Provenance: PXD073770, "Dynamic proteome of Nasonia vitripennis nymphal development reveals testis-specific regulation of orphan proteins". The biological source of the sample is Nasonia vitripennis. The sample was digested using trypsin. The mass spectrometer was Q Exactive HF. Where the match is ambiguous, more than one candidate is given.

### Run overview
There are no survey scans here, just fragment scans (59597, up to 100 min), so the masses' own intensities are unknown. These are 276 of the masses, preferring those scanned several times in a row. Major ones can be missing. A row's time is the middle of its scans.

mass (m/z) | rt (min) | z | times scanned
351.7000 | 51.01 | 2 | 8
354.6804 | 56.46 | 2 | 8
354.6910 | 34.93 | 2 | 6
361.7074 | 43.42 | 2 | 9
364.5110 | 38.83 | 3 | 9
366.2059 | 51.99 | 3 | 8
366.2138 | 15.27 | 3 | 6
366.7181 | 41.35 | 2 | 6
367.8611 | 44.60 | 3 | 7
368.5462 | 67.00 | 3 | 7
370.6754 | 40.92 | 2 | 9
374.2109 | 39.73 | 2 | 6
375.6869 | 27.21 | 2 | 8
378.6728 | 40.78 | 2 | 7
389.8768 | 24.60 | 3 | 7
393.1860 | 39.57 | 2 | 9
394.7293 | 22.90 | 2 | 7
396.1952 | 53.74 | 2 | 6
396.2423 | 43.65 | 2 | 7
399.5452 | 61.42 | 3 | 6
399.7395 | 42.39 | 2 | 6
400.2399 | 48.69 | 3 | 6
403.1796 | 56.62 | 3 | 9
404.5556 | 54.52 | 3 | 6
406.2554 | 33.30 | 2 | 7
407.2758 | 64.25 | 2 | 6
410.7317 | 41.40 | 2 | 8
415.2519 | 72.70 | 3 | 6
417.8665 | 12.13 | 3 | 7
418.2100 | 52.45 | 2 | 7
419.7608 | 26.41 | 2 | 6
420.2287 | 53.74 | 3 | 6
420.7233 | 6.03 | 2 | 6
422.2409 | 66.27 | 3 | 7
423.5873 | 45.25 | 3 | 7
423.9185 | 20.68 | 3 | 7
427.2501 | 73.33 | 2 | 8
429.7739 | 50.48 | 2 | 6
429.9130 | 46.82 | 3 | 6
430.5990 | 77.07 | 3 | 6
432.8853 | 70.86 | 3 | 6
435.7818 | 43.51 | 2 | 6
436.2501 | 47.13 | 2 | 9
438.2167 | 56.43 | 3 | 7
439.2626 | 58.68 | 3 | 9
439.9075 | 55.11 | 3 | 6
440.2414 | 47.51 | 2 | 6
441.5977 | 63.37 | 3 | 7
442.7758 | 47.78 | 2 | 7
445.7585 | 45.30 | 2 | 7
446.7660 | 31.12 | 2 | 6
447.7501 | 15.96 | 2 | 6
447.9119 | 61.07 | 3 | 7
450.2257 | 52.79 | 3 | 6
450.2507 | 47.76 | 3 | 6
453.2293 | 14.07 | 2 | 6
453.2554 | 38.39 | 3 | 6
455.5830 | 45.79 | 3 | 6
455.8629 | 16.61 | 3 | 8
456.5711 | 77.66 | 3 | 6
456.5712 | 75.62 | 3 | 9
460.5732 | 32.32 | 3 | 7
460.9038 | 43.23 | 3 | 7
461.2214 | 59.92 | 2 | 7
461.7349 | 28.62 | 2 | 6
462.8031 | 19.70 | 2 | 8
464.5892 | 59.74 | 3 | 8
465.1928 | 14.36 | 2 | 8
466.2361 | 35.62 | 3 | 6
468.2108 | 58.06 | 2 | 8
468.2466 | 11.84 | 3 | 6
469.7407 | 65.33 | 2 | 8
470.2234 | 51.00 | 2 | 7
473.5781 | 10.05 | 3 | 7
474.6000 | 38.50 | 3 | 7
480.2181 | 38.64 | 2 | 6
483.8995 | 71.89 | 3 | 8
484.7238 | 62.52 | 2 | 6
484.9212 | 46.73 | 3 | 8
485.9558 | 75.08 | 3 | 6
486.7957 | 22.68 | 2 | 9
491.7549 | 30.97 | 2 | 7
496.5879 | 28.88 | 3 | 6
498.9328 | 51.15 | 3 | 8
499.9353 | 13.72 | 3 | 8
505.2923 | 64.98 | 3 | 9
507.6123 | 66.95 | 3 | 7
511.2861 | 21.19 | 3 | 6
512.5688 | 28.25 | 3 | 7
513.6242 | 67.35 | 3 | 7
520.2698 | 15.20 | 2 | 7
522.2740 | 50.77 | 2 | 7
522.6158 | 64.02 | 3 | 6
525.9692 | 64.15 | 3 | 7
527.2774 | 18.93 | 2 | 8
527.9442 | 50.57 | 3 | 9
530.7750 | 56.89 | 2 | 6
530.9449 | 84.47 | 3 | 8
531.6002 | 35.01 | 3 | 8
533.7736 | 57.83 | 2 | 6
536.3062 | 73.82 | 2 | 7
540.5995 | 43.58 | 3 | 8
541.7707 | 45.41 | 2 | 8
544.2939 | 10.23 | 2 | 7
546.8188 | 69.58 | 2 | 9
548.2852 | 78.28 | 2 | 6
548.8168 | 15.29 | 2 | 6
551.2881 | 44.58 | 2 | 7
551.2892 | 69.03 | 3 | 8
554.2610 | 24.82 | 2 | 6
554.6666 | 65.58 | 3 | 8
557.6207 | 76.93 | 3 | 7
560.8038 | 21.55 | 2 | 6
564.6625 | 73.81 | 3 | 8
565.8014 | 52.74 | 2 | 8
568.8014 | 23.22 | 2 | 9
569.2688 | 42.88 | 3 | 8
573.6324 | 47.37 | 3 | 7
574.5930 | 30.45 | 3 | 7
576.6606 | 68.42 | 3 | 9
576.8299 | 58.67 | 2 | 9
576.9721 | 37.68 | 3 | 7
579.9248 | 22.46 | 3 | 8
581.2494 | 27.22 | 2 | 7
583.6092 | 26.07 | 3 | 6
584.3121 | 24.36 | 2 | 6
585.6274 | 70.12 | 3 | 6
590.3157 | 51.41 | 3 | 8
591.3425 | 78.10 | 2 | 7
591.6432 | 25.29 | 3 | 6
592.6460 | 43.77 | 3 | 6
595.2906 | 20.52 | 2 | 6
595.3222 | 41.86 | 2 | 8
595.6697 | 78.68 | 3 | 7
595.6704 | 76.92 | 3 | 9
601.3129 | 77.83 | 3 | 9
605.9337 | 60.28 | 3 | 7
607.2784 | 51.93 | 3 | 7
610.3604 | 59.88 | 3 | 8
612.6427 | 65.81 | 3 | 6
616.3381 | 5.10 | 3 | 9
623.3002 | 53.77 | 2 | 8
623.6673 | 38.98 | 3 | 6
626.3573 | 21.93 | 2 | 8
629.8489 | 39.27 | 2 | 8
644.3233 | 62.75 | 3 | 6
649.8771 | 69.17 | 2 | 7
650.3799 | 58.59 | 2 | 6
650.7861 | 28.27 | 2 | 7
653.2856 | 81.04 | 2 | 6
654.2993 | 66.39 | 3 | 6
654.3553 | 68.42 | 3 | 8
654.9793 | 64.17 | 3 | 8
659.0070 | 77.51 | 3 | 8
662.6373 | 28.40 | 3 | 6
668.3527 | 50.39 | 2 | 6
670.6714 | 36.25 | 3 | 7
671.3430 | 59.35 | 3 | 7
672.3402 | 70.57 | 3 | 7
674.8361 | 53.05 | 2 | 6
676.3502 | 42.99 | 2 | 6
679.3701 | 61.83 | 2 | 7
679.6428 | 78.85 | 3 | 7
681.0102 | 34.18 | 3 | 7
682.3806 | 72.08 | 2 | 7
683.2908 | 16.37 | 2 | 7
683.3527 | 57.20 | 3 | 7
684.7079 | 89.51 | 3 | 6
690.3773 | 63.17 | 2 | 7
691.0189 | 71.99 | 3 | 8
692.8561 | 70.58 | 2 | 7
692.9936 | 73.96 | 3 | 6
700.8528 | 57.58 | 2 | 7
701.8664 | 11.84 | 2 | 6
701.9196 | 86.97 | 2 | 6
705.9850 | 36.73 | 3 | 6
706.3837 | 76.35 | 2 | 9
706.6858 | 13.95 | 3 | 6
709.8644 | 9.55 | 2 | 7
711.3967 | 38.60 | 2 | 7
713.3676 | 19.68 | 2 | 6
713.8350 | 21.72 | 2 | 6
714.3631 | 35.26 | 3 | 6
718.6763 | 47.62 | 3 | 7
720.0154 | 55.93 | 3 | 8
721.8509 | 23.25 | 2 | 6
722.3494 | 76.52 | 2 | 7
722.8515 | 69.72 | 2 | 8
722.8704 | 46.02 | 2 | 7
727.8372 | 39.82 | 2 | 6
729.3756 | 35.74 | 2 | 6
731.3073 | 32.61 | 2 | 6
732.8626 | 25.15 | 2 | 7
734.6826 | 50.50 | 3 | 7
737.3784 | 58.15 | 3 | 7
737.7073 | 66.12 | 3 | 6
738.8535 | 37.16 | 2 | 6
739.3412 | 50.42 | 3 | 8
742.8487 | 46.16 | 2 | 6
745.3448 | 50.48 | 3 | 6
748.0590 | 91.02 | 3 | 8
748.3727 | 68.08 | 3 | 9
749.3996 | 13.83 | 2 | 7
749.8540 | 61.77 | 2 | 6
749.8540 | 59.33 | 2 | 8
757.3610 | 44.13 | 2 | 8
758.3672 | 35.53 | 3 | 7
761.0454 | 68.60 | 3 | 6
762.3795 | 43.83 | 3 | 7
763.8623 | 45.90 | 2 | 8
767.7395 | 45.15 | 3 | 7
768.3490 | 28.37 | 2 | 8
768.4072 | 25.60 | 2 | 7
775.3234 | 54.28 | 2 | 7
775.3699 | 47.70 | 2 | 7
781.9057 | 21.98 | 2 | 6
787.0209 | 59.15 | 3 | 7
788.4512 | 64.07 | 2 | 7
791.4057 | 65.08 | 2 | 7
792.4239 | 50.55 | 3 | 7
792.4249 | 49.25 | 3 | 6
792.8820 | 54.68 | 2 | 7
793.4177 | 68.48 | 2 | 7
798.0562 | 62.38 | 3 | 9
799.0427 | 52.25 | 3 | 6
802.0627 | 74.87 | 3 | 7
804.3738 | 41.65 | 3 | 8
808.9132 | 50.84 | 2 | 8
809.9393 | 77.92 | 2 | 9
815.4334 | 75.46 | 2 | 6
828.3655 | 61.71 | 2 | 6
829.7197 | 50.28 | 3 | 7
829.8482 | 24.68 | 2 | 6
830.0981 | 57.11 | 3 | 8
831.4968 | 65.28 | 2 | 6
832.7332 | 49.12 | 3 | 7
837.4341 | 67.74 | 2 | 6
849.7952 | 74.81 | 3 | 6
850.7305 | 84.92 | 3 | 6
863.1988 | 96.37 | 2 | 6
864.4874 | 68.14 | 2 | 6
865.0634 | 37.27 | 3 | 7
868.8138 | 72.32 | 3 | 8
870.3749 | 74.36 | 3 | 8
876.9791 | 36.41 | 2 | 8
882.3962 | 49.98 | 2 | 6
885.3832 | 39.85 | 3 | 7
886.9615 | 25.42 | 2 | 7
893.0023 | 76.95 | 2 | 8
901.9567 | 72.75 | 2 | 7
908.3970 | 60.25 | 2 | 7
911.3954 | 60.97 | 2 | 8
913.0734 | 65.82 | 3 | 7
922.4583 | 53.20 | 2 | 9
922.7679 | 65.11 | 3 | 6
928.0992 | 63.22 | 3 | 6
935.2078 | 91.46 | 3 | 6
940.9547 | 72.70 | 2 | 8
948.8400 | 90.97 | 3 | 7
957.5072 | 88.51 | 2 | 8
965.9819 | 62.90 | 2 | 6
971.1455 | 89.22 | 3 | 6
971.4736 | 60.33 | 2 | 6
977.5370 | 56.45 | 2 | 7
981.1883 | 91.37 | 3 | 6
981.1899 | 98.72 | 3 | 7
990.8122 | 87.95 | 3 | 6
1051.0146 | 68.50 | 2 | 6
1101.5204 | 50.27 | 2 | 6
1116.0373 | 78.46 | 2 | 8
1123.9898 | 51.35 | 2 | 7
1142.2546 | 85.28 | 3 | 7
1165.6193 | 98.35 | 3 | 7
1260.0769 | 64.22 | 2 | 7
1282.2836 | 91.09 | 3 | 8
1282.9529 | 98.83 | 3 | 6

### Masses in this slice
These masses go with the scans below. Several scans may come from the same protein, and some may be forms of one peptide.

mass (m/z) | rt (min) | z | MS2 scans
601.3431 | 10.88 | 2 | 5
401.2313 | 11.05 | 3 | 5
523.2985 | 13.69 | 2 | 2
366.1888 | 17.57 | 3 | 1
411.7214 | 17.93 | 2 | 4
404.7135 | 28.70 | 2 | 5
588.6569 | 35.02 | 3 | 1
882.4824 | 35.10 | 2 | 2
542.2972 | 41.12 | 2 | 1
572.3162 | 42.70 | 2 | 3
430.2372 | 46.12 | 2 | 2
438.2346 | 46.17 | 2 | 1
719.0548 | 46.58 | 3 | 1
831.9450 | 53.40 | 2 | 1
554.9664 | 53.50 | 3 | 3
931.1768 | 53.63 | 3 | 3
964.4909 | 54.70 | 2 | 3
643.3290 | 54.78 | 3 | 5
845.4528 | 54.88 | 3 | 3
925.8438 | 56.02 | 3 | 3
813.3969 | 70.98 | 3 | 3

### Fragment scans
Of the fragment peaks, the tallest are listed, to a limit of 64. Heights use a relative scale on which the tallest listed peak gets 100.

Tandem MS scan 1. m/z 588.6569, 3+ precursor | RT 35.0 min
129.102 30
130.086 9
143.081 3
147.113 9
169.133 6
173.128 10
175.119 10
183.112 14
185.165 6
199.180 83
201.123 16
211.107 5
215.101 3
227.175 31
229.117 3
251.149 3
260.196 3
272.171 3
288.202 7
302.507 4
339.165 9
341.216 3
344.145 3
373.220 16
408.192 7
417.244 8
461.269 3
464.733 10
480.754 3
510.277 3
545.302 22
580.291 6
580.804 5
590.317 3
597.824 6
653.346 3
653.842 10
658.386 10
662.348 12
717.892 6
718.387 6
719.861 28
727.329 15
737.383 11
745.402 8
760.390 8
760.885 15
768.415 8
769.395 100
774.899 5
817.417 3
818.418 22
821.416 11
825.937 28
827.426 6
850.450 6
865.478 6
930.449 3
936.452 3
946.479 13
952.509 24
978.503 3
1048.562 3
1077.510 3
Ion assignments:
147.113,y1
260.196,y2
461.269,y4
590.317,y5
737.383,y6
865.478,y7
952.509,y8
597.824,y10++
662.348,y11++
719.861,y12++
769.395,y13++
825.937,y14++
227.175,b2
129.102,y1-H2O
130.086,y1-NH3
653.346,y11-H2O++
653.842,y11-NH3++
760.390,y13-H2O++
760.885,y13-NH3++
817.417,y14-NH3++
199.180,a2
173.128,SL-CO internal
183.112,SL-H2O internal
201.123,SL internal
215.101,VD internal
344.145,VDE internal
What it could be:
1) IIVDENKSKFENSLK: 0.99
Source protein: Apolipophorins (100120378, A0A7M7G5E8)

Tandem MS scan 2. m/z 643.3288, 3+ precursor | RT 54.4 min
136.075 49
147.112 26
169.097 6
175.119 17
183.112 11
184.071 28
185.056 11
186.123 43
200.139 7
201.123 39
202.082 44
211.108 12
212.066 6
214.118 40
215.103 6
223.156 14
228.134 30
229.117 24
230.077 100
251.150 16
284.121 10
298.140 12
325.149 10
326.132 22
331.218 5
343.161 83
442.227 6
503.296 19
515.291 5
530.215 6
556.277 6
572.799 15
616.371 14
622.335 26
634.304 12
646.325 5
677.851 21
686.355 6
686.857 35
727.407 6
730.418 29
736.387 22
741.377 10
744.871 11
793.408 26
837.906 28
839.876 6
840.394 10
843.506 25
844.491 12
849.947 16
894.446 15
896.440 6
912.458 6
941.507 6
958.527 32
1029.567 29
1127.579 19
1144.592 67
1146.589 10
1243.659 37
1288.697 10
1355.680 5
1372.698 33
Ion assignments:
147.112,y1
503.296,y4
616.371,y5
730.418,y6
843.506,y7
958.527,y8
1029.567,y9
515.291,y9++
1144.592,y10
572.799,y10++
1243.659,y11
622.335,y11++
1372.698,y12
686.857,y12++
736.387,y13++
793.408,y14++
849.947,y15++
230.077,b2
343.161,b3
556.277,b5
941.507,y8-NH3
1127.579,y10-NH3
1355.680,y12-NH3
677.851,y12-H2O++
212.066,b2-H2O
325.149,b3-H2O
326.132,b3-NH3
202.082,a2
186.123,NV-CO internal
200.139,IN-CO internal
201.123,DI-CO internal
214.118,NV internal
215.103,VD internal
228.134,IN internal
229.117,DI internal
442.227,DINV internal
What it could be:
1) NDINVEVDADLNLNNKK: 0.99
Source protein: Apolipophorins (100120378, A0A7M7G5E8)

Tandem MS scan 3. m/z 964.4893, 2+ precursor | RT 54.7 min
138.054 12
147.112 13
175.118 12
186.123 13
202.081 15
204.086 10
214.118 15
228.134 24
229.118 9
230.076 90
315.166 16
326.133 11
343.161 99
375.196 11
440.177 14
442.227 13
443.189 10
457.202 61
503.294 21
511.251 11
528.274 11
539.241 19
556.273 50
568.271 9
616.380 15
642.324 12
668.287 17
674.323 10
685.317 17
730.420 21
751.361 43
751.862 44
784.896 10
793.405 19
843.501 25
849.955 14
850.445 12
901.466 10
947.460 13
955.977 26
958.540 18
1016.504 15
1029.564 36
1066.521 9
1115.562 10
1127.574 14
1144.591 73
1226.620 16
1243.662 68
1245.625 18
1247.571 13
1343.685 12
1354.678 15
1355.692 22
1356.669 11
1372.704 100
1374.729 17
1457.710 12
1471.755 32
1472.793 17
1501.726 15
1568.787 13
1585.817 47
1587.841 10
Ion assignments: -
What it could be: no confident match
Seems to contain ions of: NDINVEVDADLNLNNKK, 2+, precursor 964.49. Ions: y1 147.112, b2 230.076, b3 343.161, b4 457.202, y4 503.294, b5 556.273, y5 616.380, b6 685.317, y6 730.420, y7 843.501, y9 1029.564, y10 1144.591, y11 1243.662, y12 1372.704, y14 1585.817

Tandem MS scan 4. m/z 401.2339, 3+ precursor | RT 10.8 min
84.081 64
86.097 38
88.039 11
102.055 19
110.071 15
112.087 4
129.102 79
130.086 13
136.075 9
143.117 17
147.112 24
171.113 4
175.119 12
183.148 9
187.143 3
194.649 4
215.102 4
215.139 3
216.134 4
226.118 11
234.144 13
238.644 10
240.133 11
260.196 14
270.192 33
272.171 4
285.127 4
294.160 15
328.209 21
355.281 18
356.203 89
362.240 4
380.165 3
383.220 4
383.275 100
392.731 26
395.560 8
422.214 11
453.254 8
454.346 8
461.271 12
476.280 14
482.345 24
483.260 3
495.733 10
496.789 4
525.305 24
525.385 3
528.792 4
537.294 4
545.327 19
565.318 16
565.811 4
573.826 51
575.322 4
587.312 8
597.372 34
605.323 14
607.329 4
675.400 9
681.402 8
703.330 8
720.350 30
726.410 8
Ion assignments:
147.112,y1
234.144,y2
362.240,y3
476.280,y4
238.644,y4++
605.323,y5
720.350,y6
270.192,b2
383.275,b3
482.345,b4
597.372,b5
726.410,b6
129.102,y1-H2O
130.086,y1-NH3
216.134,y2-H2O
587.312,y5-H2O
294.160,y5-H2O++
703.330,y6-NH3
355.281,a3
454.346,a4
395.560,p-NH3+++
84.081,Imm-K-NH3
86.097,Imm-L/I
88.039,Imm-D
102.055,Imm-E
112.087,Imm-R-NH3
What it could be:
1) RIIVDENKSK: 0.99
Source protein: Apolipophorins (100120378, A0A7M7G5E8)

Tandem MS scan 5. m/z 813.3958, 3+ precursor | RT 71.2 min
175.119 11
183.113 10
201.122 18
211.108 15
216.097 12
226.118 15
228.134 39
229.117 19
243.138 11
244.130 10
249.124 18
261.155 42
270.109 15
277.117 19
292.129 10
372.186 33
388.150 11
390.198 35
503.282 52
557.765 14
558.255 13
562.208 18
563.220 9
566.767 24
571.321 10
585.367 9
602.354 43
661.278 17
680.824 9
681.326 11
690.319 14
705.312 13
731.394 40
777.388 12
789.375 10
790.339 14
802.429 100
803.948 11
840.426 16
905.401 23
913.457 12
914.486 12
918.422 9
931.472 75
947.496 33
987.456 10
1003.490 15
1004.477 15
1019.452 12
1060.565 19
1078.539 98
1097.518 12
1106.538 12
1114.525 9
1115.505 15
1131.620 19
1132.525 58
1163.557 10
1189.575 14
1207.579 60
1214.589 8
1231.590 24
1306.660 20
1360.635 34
Ion assignments:
261.155,y2
390.198,y3
503.282,y4
602.354,y5
731.394,y6
802.429,y7
931.472,y8
1078.539,y9
1207.579,y10
1306.660,y11
228.134,b2
571.321,b5
840.426,b8
1003.490,b9
1132.525,b10
566.767,b10++
1231.590,b11
1360.635,b12
680.824,b12++
244.130,y2-NH3
372.186,y3-H2O
243.138,y4-H2O++
913.457,y8-H2O
1189.575,y10-H2O
1097.518,y19-NH3++
211.108,b2-NH3
1114.525,b10-H2O
1115.505,b10-NH3
557.765,b10-H2O++
558.255,b10-NH3++
201.122,EV-CO internal
216.097,NT internal
229.117,EV internal
249.124,EF-CO internal
270.109,PGD internal
277.117,EF internal
661.278,PGDYEV internal
681.326,b12++ 13C
What it could be:
1) INTNKPGDYEVEFEAEVLENK: 0.99
Source protein: Apolipophorins (100120378, A0A7M7G5E8)

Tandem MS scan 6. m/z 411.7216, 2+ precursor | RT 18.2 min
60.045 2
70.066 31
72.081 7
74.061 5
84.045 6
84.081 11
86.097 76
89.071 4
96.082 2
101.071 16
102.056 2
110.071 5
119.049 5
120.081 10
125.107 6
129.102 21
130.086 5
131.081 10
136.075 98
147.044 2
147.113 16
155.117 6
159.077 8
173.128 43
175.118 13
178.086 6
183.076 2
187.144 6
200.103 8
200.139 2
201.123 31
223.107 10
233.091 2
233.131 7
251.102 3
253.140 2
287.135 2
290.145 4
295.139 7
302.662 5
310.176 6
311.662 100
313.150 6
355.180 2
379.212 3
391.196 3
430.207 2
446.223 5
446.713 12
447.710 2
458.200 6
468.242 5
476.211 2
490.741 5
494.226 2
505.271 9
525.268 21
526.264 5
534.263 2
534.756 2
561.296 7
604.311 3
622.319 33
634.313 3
Ion assignments:
147.113,y1
310.176,y2
468.242,y4
525.268,y5
622.319,y6
311.662,y6++
355.180,y7++
201.123,b2
129.102,y1-H2O
130.086,y1-NH3
604.311,y6-H2O
173.128,a2
131.081,GT-CO internal
159.077,GT internal
313.150,PGGT internal
476.211,PGGTY internal
60.045,Imm-S
70.066,Imm-P
74.061,Imm-T
84.081,Imm-K-NH3
86.097,Imm-L/I
136.075,Imm-Y
What it could be:
1) LSPGGTYK: 0.99
Source protein: Apolipophorins (100120378, A0A7M7G5E8)

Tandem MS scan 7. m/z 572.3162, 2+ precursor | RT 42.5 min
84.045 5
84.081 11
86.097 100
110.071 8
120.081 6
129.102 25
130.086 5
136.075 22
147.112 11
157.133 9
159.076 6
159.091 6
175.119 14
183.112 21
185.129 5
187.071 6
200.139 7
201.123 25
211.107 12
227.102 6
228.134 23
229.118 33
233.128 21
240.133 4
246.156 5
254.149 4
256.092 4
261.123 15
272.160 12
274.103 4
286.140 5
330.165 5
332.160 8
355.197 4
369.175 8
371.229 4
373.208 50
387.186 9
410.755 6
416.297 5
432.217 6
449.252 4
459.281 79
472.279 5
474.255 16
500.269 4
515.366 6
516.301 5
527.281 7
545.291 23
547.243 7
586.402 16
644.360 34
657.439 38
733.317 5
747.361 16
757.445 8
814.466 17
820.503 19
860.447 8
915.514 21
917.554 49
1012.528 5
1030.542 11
Ion assignments:
147.112,y1
373.208,y3
474.255,y4
545.291,y5
644.360,y6
757.445,y7
814.466,y8
915.514,y9
1030.542,y10
229.118,b2
330.165,b3
387.186,b4
500.269,b5
129.102,y1-H2O
130.086,y1-NH3
355.197,y3-H2O
527.281,y5-H2O
449.252,y9-H2O++
1012.528,y10-H2O
211.107,b2-H2O
369.175,b4-H2O
201.123,a2
472.279,a5
159.076,TG internal
227.102,PE internal
254.149,TGL-H2O internal
256.092,DTG-H2O internal
272.160,TGL internal
274.103,DTG internal
371.229,TGLV internal
84.045,Imm-E-H2O
84.081,Imm-K-NH3
86.097,Imm-L/I
What it could be:
1) LDTGLVATPEK: 0.99
Source protein: Apolipophorins (100120378, A0A7M7G5E8)
Probable second peptide in the scan: LNPYAAVLKR, 2+, precursor 572.84. Ions: y1 175.119, b2 228.134, y3 416.297, y4 515.366, y5 586.402, y6 657.439, y7 820.503, y8 917.554

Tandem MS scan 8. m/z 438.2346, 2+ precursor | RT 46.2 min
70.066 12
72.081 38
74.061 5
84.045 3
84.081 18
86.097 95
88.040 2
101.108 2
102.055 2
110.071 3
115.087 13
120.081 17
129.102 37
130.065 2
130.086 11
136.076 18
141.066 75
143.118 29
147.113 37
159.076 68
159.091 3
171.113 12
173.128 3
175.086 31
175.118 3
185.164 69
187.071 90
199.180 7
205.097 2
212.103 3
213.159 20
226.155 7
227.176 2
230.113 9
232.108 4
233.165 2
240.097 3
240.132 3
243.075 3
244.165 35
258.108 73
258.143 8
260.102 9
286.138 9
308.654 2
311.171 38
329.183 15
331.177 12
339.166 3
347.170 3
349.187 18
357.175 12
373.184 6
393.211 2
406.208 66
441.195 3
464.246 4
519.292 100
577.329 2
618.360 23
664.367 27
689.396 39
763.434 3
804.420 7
Ion assignments:
147.113,y1
349.187,y2
406.208,y3
519.292,y4
618.360,y5
689.396,y6
804.420,y7
187.071,b2
258.108,b3
357.175,b4
129.102,y1-H2O
130.086,y1-NH3
331.177,y2-H2O
240.097,b3-H2O
339.166,b4-H2O
159.076,a2
230.113,a3
329.183,a4
143.118,AV-CO internal
171.113,AV internal
185.164,VI-CO internal
213.159,VI internal
232.108,GW(ox)-CO internal
260.102,GW(ox) internal
286.138,DAV internal
373.184,IGW(ox) internal
72.081,Imm-V
84.081,Imm-K-NH3
86.097,Imm-L/I
88.040,Imm-D
101.108,Imm-K
159.091,Imm-W
What it could be:
1) ADAVIGW(ox)K: 0.90
Source protein: Apolipophorins (100120378, A0A7M7G5E8)

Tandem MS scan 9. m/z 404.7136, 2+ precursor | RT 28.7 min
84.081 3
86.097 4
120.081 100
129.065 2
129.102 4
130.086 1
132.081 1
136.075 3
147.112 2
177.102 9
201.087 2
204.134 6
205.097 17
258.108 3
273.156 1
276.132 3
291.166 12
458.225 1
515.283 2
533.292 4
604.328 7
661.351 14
Ion assignments:
147.112,y1
204.134,y2
291.166,y3
533.292,y5
604.328,y6
661.351,y7
205.097,b2
276.132,b3
129.102,y1-H2O
130.086,y1-NH3
273.156,y3-H2O
515.283,y5-H2O
177.102,a2
129.065,GA internal
201.087,AE internal
258.108,GAE internal
84.081,Imm-K-NH3
86.097,Imm-L/I
120.081,Imm-F
What it could be:
1) FGAELSGK: 0.99
Source protein: Apolipophorins (100120378, A0A7M7G5E8)

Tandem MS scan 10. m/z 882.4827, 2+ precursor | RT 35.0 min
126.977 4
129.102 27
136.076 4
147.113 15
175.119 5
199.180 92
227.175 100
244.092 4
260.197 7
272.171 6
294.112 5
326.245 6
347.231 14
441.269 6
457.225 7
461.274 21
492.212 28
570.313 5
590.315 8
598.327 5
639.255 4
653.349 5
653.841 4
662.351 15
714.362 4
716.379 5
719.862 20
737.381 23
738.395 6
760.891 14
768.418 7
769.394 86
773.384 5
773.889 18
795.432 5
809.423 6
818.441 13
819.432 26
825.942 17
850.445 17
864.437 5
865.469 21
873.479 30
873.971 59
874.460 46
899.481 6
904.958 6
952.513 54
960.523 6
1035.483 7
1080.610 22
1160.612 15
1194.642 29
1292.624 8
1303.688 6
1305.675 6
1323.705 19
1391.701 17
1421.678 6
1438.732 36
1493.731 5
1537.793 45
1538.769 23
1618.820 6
Same neutral mass as scan 1, at another charge and at about the same time. Shared peaks include that scan's y5, y6, y7, y8, y11++, y12++, y13++ and y14++.
Ion assignments:
147.113,y1
260.197,y2
347.231,y3
461.274,y4
590.315,y5
737.381,y6
865.469,y7
952.513,y8
1080.610,y9
1194.642,y10
1323.705,y11
662.351,y11++
1438.732,y12
719.862,y12++
1537.793,y13
769.394,y13++
825.942,y14++
227.175,b2
326.245,b3
441.269,b4
570.313,b5
899.481,b8
1303.688,b11
809.423,b14++
129.102,y1-H2O
1305.675,y11-H2O
653.349,y11-H2O++
653.841,y11-NH3++
1421.678,y12-NH3
760.891,y13-NH3++
795.432,b7-NH3
199.180,a2
873.479,p-H2O++
873.971,p-NH3++
244.092,EN internal
What it could be:
1) IIVDENKSKFENSLK: 0.99
Source protein: Apolipophorins (100120378, A0A7M7G5E8)

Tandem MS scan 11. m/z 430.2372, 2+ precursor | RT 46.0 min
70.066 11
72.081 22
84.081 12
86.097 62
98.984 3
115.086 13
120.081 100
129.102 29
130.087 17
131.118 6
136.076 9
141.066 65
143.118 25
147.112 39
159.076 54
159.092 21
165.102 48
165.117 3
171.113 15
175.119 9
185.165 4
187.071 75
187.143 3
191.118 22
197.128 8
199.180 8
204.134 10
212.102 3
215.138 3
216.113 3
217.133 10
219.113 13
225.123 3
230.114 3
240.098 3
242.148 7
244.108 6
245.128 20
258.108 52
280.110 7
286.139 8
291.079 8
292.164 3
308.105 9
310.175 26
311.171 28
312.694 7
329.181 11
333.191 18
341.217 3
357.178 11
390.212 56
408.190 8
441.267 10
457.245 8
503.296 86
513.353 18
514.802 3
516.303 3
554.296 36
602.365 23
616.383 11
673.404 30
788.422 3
Relative to scan 8, the neutral mass is about 15.99 Da lighter. The peaks in common include scan 8's b2, b3, b4 and y1. Shifted by that mass: that scan's y2 to 333.191, y3 to 390.212, y4 to 503.296, y5 to 602.365, y6 to 673.404.
Ion assignments:
147.112,y1
333.191,y2
390.212,y3
503.296,y4
602.365,y5
673.404,y6
788.422,y7
187.071,b2
258.108,b3
357.178,b4
129.102,y1-H2O
130.087,y1-NH3
240.098,b3-H2O
159.076,a2
230.114,a3
329.181,a4
143.118,AV-CO internal
171.113,AV internal
216.113,GW-CO internal
244.108,GW internal
286.139,DAV internal
341.217,AVIG internal
72.081,Imm-V
84.081,Imm-K-NH3
86.097,Imm-L/I
159.092,Imm-W
What it could be:
1) ADAVIGWK: 0.99
Source protein: Apolipophorins (100120378, A0A7M7G5E8)

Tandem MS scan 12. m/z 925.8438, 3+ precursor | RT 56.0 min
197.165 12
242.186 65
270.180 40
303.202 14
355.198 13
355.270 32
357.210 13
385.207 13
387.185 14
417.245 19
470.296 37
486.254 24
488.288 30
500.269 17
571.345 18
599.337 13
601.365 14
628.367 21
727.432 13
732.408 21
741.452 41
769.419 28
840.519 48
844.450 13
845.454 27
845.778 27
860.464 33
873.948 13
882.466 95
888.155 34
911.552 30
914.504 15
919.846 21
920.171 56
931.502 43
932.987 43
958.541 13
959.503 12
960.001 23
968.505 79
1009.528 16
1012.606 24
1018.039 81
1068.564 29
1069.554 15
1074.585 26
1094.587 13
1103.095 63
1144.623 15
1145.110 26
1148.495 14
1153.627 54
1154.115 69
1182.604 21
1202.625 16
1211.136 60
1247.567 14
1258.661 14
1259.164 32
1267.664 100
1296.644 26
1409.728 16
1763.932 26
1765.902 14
Ion assignments:
303.202,y3
417.245,y4
488.288,y5
601.365,y6
732.408,y7
860.464,y8
931.502,y9
1068.564,y10
1182.604,y11
1296.644,y12
1409.728,y13
769.419,y14++
1763.932,y16
882.466,y16++
932.987,y17++
968.505,y18++
1018.039,y19++
1074.585,y20++
1103.095,y21++
1153.627,y22++
1211.136,y23++
1267.664,y24++
845.454,y24+++
888.155,y25+++
242.186,b2
355.270,b3
470.296,b4
571.345,b5
628.367,b6
741.452,b7
840.519,b8
911.552,b9
1012.606,b10
958.541,b18++
1144.623,b21++
873.948,y16-NH3++
959.503,y18-H2O++
960.001,y18-NH3++
1009.528,y19-NH3++
1094.587,y21-NH3++
1145.110,y22-NH3++
1202.625,y23-NH3++
1258.661,y24-H2O++
1259.164,y24-NH3++
914.504,b17-NH3++
919.846,p-H2O+++
920.171,p-NH3+++
270.180,GLV internal
355.198,PEK internal
387.185,LDTG internal
What it could be:
1) IKLDTGLVATPEKLNNHAQMIANGVK: 0.99
Source protein: Apolipophorins (100120378, A0A7M7G5E8)

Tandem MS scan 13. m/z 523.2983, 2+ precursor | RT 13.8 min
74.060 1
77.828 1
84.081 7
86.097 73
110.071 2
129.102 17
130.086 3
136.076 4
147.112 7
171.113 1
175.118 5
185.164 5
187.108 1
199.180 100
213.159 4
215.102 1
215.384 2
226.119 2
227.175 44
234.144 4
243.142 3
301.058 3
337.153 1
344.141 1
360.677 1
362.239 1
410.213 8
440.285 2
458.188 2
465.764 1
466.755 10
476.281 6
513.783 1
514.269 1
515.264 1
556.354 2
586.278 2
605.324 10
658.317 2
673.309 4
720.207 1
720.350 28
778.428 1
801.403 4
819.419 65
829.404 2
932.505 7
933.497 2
Against scan 4, this peptide measures about 156.10 Da lighter. Shared peaks include that scan's y1, y2, y3, y4, y5 and y6. Moved by the same mass: scan 4's b3 to 227.175 (b2 here).
Ion assignments:
147.112,y1
234.144,y2
362.239,y3
476.281,y4
605.324,y5
720.350,y6
360.677,y6++
819.419,y7
410.213,y7++
932.505,y8
466.755,y8++
227.175,b2
129.102,y1-H2O
130.086,y1-NH3
801.403,y7-H2O
199.180,a2
185.164,IV-CO internal
187.108,VD-CO internal
213.159,IV internal
215.102,VD internal
243.142,NK internal
458.188,VDEN internal
84.081,Imm-K-NH3
86.097,Imm-L/I
What it could be:
1) IIVDENKSK: 0.99
Source protein: Apolipophorins (100120378, A0A7M7G5E8)

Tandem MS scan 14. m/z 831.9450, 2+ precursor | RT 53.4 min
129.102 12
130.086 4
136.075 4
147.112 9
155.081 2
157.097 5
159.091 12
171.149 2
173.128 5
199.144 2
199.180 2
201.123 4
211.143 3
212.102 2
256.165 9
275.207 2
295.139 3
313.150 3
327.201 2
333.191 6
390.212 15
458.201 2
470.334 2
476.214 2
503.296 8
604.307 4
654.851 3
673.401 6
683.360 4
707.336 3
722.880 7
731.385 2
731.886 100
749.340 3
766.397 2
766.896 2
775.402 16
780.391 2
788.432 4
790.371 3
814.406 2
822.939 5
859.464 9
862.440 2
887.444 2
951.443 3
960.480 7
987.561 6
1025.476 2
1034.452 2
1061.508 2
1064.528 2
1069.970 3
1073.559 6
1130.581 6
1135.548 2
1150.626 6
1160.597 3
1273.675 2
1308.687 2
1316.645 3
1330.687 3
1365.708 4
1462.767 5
Relative to scan 11, the neutral mass is about 803.42 Da heavier. The peaks in common include scan 11's y1, y2, y3, y4, y6 and y7. Shifted by that mass: that scan's b4 to 1160.597 (b12 here).
Ion assignments:
147.112,y1
333.191,y2
390.212,y3
503.296,y4
673.401,y6
788.432,y7
859.464,y8
987.561,y9
1150.626,y10
1308.687,y12
654.851,y12++
1365.708,y13
683.360,y13++
1462.767,y14
731.886,y14++
775.402,y15++
201.123,b2
1160.597,b12
1273.675,b13
1330.687,b14
129.102,y1-H2O
130.086,y1-NH3
722.880,y14-H2O++
766.397,y15-H2O++
173.128,a2
822.939,p-H2O++
155.081,PG internal
212.102,PGG internal
313.150,PGGT internal
476.214,PGGTY internal
604.307,PGGTYK internal
136.075,Imm-Y
159.091,Imm-W
766.896,y15-H2O++ 13C
What it could be:
1) LSPGGTYKADAVIGWK: 0.99
Source protein: Apolipophorins (100120378, A0A7M7G5E8)

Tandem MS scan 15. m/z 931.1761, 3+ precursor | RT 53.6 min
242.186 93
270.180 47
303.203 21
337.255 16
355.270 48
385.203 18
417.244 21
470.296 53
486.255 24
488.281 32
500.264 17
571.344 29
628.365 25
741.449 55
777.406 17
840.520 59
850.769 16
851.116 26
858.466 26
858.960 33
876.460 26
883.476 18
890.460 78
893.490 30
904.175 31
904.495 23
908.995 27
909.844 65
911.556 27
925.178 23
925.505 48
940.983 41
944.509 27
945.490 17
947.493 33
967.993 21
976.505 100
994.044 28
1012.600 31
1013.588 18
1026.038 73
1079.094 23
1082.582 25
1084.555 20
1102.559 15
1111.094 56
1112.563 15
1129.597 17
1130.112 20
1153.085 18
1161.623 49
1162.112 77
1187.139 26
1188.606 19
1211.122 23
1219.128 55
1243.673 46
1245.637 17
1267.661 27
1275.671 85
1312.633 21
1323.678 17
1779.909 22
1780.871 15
Relative to scan 12, this peptide measures about 16.00 Da heavier. Recurring here: scan 12's b6, b7, b8, b9, b10, y3, y4 and y5. Moved by the same mass, divided by the ion's charge: scan 12's y8 to 876.460, y9 to 947.493, y10 to 1084.555, y12 to 1312.633, y14++ to 777.406.
Ion assignments:
303.203,y3
417.244,y4
488.281,y5
876.460,y8
947.493,y9
1084.555,y10
1312.633,y12
777.406,y14++
1779.909,y16
890.460,y16++
940.983,y17++
976.505,y18++
1026.038,y19++
1082.582,y20++
1111.094,y21++
1161.623,y22++
1219.128,y23++
1275.671,y24++
242.186,b2
355.270,b3
470.296,b4
571.344,b5
628.365,b6
741.449,b7
840.520,b8
911.556,b9
1012.600,b10
858.466,y16-CH4SO++
944.509,y18-CH4SO++
967.993,y18-NH3++
994.044,y19-CH4SO++
1079.094,y21-CH4SO++
1243.673,y24-CH4SO++
337.255,b3-H2O
909.844,p-CH4SO+++
925.178,p-H2O+++
925.505,p-NH3+++
270.180,GLV internal
858.960,y16-CH4SO++ 13C
What it could be:
1) IKLDTGLVATPEKLNNHAQM(ox)IANGVK: 0.99
Source protein: Apolipophorins (100120378, A0A7M7G5E8)

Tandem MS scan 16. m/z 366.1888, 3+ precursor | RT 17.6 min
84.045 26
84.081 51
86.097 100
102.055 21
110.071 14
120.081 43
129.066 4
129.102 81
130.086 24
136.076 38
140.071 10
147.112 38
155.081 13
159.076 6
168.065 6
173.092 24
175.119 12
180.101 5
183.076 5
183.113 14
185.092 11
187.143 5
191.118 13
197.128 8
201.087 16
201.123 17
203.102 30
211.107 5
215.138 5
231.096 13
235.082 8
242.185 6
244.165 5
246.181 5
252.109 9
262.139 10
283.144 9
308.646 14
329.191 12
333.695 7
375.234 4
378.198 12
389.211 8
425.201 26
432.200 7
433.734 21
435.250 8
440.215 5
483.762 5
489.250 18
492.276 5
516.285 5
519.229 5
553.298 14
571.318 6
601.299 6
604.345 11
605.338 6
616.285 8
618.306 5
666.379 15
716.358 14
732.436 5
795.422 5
Ion assignments:
147.112,y1
262.139,y2
425.201,y3
553.298,y4
666.379,y5
333.695,y5++
795.422,y6
433.734,y7++
231.096,b2
129.102,y1-H2O
130.086,y1-NH3
389.211,y6-H2O++
489.250,y8-H2O++
203.102,a2
84.045,Imm-E-H2O
84.081,Imm-K-NH3
86.097,Imm-L/I
102.055,Imm-E
136.076,Imm-Y
What it could be:
1) TEAELKYDK: 0.99
Source protein: Apolipophorins (100120378, A0A7M7G5E8)

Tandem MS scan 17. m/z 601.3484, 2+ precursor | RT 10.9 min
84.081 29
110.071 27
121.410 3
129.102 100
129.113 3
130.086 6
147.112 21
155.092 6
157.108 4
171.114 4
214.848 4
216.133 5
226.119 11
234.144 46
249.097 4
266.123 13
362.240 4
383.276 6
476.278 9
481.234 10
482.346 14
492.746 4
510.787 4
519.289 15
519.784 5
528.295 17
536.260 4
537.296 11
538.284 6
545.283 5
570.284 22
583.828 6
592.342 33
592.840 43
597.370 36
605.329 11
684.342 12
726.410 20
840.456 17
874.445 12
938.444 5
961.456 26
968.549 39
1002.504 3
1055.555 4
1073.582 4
The same neutral mass as scan 4, in a different charge state and at about the same time. The peaks in common include that scan's b4, b5, b6, y1, y2, y3, y4 and y5.
Ion assignments:
147.112,y1
234.144,y2
362.240,y3
476.278,y4
605.329,y5
383.276,b3
482.346,b4
597.370,b5
726.410,b6
840.456,b7
968.549,b8
528.295,b9++
129.102,y1-H2O
130.086,y1-NH3
216.133,y2-H2O
519.289,b9-H2O++
519.784,b9-NH3++
129.113,a1
592.342,p-H2O++
592.840,p-NH3++
84.081,Imm-K-NH3
What it could be:
1) RIIVDENKSK: 0.99
Source protein: Apolipophorins (100120378, A0A7M7G5E8)

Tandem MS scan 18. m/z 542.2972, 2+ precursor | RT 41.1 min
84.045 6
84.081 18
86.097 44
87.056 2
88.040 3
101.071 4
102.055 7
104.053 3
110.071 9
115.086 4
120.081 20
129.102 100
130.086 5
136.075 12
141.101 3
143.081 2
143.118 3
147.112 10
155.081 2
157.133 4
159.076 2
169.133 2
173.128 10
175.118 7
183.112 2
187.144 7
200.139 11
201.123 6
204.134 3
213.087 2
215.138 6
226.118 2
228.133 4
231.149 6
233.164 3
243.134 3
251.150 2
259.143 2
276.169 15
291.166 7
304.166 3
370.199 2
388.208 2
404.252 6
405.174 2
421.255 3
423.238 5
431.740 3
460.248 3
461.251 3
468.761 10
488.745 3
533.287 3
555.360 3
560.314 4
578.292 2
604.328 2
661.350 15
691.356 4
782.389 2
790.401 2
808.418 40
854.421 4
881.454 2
Relative to scan 9, the neutral mass is about 275.17 Da heavier. The peaks in common include that scan's y1, y2, y3, y5, y6 and y7.
Ion assignments:
147.112,y1
204.134,y2
291.166,y3
404.252,y4
533.287,y5
604.328,y6
661.350,y7
808.418,y8
468.761,y9++
276.169,b2
423.238,b3
129.102,y1-H2O
130.086,y1-NH3
790.401,y8-H2O
460.248,y9-NH3++
259.143,b2-NH3
388.208,b7-H2O++
405.174,FGAE internal
84.045,Imm-E-H2O
84.081,Imm-K-NH3
86.097,Imm-L/I
102.055,Imm-E
120.081,Imm-F
What it could be:
1) FKFGAELSGK: 0.99
Source protein: Apolipophorins (100120378, A0A7M7G5E8)

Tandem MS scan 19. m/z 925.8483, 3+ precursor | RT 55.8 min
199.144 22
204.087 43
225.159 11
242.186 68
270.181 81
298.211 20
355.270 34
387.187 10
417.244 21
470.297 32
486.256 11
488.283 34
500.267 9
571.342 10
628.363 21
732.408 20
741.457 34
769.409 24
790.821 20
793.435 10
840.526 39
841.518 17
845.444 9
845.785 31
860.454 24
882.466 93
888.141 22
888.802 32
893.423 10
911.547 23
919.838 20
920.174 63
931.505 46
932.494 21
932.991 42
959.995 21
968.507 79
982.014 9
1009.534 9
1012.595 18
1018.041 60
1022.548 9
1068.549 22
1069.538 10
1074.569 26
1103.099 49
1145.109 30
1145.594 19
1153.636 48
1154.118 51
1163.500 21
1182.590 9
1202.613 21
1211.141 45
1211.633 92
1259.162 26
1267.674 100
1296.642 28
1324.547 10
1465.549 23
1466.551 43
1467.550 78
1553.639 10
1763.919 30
The same precursor as scan 12 and at about the same time. The peaks in common include scan 12's y17++, y18++, y19++, y20++, y21++, y22++, y23++ and y24++.
Ion assignments:
417.244,y4
488.283,y5
732.408,y7
860.454,y8
931.505,y9
1068.549,y10
1182.590,y11
1296.642,y12
769.409,y14++
1763.919,y16
882.466,y16++
932.991,y17++
968.507,y18++
1018.041,y19++
1074.569,y20++
1103.099,y21++
1153.636,y22++
1211.141,y23++
1267.674,y24++
242.186,b2
355.270,b3
470.297,b4
571.342,b5
628.363,b6
741.457,b7
840.526,b8
911.547,b9
1012.595,b10
1022.548,b19++
959.995,y18-NH3++
1009.534,y19-NH3++
1145.109,y22-NH3++
1202.613,y23-NH3++
1259.162,y24-NH3++
225.159,b2-NH3
919.838,p-H2O+++
920.174,p-NH3+++
270.181,GLV internal
387.187,LDTG internal
1211.633,y23++ 13C
What it could be:
1) IKLDTGLVATPEKLNNHAQMIANGVK: 0.99
Source protein: Apolipophorins (100120378, A0A7M7G5E8)

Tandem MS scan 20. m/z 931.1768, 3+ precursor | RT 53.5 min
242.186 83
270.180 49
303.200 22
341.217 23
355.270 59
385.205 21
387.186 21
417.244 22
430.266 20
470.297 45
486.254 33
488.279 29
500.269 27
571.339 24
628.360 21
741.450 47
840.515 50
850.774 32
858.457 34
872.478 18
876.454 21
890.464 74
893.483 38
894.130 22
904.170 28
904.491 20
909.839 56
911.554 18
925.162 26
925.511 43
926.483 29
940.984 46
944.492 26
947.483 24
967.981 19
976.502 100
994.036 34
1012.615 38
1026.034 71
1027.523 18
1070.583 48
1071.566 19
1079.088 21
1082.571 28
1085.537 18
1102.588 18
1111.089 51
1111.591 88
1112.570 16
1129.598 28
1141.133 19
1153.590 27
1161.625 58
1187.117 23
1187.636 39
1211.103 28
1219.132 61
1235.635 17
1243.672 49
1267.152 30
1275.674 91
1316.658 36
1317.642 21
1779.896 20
The same precursor as scan 15 and at about the same time. Shared peaks include that scan's y17++, y18++, y19++, y20++, y21++, y22++, y23++ and y24++.
Ion assignments:
303.200,y3
417.244,y4
488.279,y5
876.454,y8
947.483,y9
1779.896,y16
890.464,y16++
940.984,y17++
976.502,y18++
1026.034,y19++
1082.571,y20++
1111.089,y21++
1161.625,y22++
1219.132,y23++
1275.674,y24++
893.483,y25+++
242.186,b2
355.270,b3
470.297,b4
571.339,b5
628.360,b6
741.450,b7
840.515,b8
911.554,b9
1012.615,b10
858.457,y16-CH4SO++
967.981,y18-NH3++
994.036,y19-CH4SO++
1079.088,y21-CH4SO++
1102.588,y21-NH3++
1243.672,y24-CH4SO++
1267.152,y24-NH3++
909.839,p-CH4SO+++
925.162,p-H2O+++
925.511,p-NH3+++
270.180,GLV internal
341.217,GLVA internal
387.186,LDTG internal
1111.591,y21++ 13C
What it could be:
1) IKLDTGLVATPEKLNNHAQM(ox)IANGVK: 0.99
Source protein: Apolipophorins (100120378, A0A7M7G5E8)

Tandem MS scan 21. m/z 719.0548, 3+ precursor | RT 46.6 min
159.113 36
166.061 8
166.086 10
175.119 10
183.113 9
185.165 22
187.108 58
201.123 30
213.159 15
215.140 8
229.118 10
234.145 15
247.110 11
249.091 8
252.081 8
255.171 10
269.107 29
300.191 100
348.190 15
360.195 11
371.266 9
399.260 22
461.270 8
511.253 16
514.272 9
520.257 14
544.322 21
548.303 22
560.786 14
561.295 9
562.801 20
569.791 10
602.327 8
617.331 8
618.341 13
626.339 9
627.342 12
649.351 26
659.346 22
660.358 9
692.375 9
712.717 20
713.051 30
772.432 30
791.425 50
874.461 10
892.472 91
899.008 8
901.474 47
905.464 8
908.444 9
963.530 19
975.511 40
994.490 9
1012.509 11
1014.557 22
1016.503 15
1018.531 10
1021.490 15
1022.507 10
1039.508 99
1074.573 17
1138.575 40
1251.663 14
Ion assignments:
175.119,y1
544.322,y4
659.346,y5
772.432,y6
901.474,y7
1014.557,y8
899.008,y14++
963.530,y15++
229.118,b2
1012.509,b8
627.342,b10++
994.490,b8-H2O
618.341,b10-H2O++
201.123,a2
712.717,p-H2O+++
713.051,p-NH3+++
What it could be:
1) EVEQLRQEKLEIDQQLR via the M+1 peak: 0.90
Source protein: Agenet-like domain-containing protein (100121281, A0A7M7HC41)
Probable second peptide in the scan: SVLVM(ox)TAATSLNSK, 2+, precursor 719.38. Ions: b2 187.108, y2 234.145, b3 300.191, y3 348.190, b4 399.260, y4 461.270, y5 548.303, y6 649.351, y8 791.425, y9 892.472, y10 1039.508, y11 1138.575, y12 1251.663

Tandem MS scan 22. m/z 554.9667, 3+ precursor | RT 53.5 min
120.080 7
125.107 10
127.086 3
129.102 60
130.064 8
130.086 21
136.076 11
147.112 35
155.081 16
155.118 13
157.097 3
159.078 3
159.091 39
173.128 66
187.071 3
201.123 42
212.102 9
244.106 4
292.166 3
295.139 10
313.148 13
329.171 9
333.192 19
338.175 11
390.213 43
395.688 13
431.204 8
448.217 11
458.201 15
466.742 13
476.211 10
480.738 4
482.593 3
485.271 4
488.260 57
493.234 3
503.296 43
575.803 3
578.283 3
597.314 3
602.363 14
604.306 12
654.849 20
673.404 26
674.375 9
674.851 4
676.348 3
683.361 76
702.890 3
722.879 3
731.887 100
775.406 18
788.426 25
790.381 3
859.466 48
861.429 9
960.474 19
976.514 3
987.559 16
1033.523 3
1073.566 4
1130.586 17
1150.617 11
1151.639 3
Same neutral mass as scan 14, at another charge and at about the same time. Shared peaks include scan 14's y7, y8, y9, y10, y12++, y13++, y14++ and y15++.
Ion assignments:
147.112,y1
333.192,y2
390.213,y3
503.296,y4
602.363,y5
673.404,y6
788.426,y7
859.466,y8
987.559,y9
1150.617,y10
654.849,y12++
683.361,y13++
731.887,y14++
488.260,y14+++
775.406,y15++
201.123,b2
129.102,y1-H2O
130.086,y1-NH3
674.851,y13-NH3++
722.879,y14-H2O++
173.128,a2
127.086,PG-CO internal
155.081,PG internal
159.078,GT internal
187.071,AD internal
212.102,PGG internal
244.106,GW internal
292.166,YK internal
313.148,PGGT internal
476.211,PGGTY internal
604.306,PGGTYK internal
136.076,Imm-Y
159.091,Imm-W
What it could be:
1) LSPGGTYKADAVIGWK: 0.99
Source protein: Apolipophorins (100120378, A0A7M7G5E8)

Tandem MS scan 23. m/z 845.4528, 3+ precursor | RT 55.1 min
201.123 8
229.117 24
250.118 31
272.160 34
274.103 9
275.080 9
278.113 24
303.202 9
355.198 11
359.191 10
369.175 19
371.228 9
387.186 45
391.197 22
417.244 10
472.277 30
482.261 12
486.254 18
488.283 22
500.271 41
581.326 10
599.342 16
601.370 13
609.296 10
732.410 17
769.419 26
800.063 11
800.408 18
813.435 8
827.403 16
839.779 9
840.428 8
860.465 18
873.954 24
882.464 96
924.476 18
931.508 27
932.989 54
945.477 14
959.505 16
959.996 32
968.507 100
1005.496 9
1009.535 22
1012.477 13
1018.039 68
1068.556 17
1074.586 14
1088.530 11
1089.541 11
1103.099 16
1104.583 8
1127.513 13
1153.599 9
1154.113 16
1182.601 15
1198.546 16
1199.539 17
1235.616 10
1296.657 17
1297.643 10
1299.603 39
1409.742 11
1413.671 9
Against scan 12, the neutral mass is about 241.17 Da lighter. The peaks in common include that scan's y13, y14++, y16++, y17++, y18++, y19++, y20++ and y21++. Moved by the same mass: scan 12's b4 to 229.117 (b2 here), b6 to 387.186 (b4 here), b7 to 500.271 (b5 here), b8 to 599.342 (b6 here).
Ion assignments:
303.202,y3
417.244,y4
488.283,y5
601.370,y6
732.410,y7
860.465,y8
931.508,y9
1068.556,y10
1182.601,y11
1296.657,y12
1409.742,y13
769.419,y14++
882.464,y16++
932.989,y17++
968.507,y18++
1018.039,y19++
1074.586,y20++
1103.099,y21++
1153.599,y22++
229.117,b2
387.186,b4
500.271,b5
599.342,b6
873.954,y16-NH3++
924.476,y17-NH3++
959.505,y18-H2O++
959.996,y18-NH3++
1009.535,y19-NH3++
369.175,b4-H2O
482.261,b5-H2O
581.326,b6-H2O
201.123,a2
359.191,a4
472.277,a5
839.779,p-NH3+++
272.160,TGL internal
274.103,DTG internal
355.198,PEK internal
371.228,EKL internal
What it could be:
1) LDTGLVATPEKLNNHAQMIANGVK: 0.99
Source protein: Apolipophorins (100120378, A0A7M7G5E8)

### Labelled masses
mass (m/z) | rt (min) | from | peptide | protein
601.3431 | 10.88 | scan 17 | RIIVDENKSK | Apolipophorins (A0A7M7G5E8)
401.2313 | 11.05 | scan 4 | RIIVDENKSK | Apolipophorins (A0A7M7G5E8)
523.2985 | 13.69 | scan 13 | IIVDENKSK | Apolipophorins (A0A7M7G5E8)
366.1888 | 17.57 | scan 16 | TEAELKYDK | Apolipophorins (A0A7M7G5E8)
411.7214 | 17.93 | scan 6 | LSPGGTYK | Apolipophorins (A0A7M7G5E8)
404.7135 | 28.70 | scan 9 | FGAELSGK | Apolipophorins (A0A7M7G5E8)
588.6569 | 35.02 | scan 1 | IIVDENKSKFENSLK | Apolipophorins (A0A7M7G5E8)
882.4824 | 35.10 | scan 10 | IIVDENKSKFENSLK | Apolipophorins (A0A7M7G5E8)
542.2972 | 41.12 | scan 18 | FKFGAELSGK | Apolipophorins (A0A7M7G5E8)
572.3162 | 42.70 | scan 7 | LDTGLVATPEK | Apolipophorins (A0A7M7G5E8)
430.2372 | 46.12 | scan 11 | ADAVIGWK | Apolipophorins (A0A7M7G5E8)
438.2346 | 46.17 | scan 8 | ADAVIGW(ox)K | Apolipophorins (A0A7M7G5E8)
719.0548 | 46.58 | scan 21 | EVEQLRQEKLEIDQQLR via the M+1 peak | Agenet-like domain-containing protein (A0A7M7HC41)
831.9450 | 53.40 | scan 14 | LSPGGTYKADAVIGWK | Apolipophorins (A0A7M7G5E8)
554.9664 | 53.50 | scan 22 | LSPGGTYKADAVIGWK | Apolipophorins (A0A7M7G5E8)
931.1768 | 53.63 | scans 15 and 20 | IKLDTGLVATPEKLNNHAQM(ox)IANGVK | Apolipophorins (A0A7M7G5E8)
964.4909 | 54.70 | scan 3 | unassigned | -
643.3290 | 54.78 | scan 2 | NDINVEVDADLNLNNKK | Apolipophorins (A0A7M7G5E8)
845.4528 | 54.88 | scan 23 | LDTGLVATPEKLNNHAQMIANGVK | Apolipophorins (A0A7M7G5E8)
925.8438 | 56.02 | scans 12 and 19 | IKLDTGLVATPEKLNNHAQMIANGVK | Apolipophorins (A0A7M7G5E8)
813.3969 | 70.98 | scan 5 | INTNKPGDYEVEFEAEVLENK | Apolipophorins (A0A7M7G5E8)

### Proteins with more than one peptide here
- Scans 1, 2, 4, 5, 6, 7, 8, 9, 10, 11, 12, 13, 14, 15, 16, 17, 18, 19, 20, 22 and 23: 14 peptides of Apolipophorins (100120378, A0A7M7G5E8). These scans cover residues 1287-1326, 1333-1364 and 1368-1410 of its 3385 residues.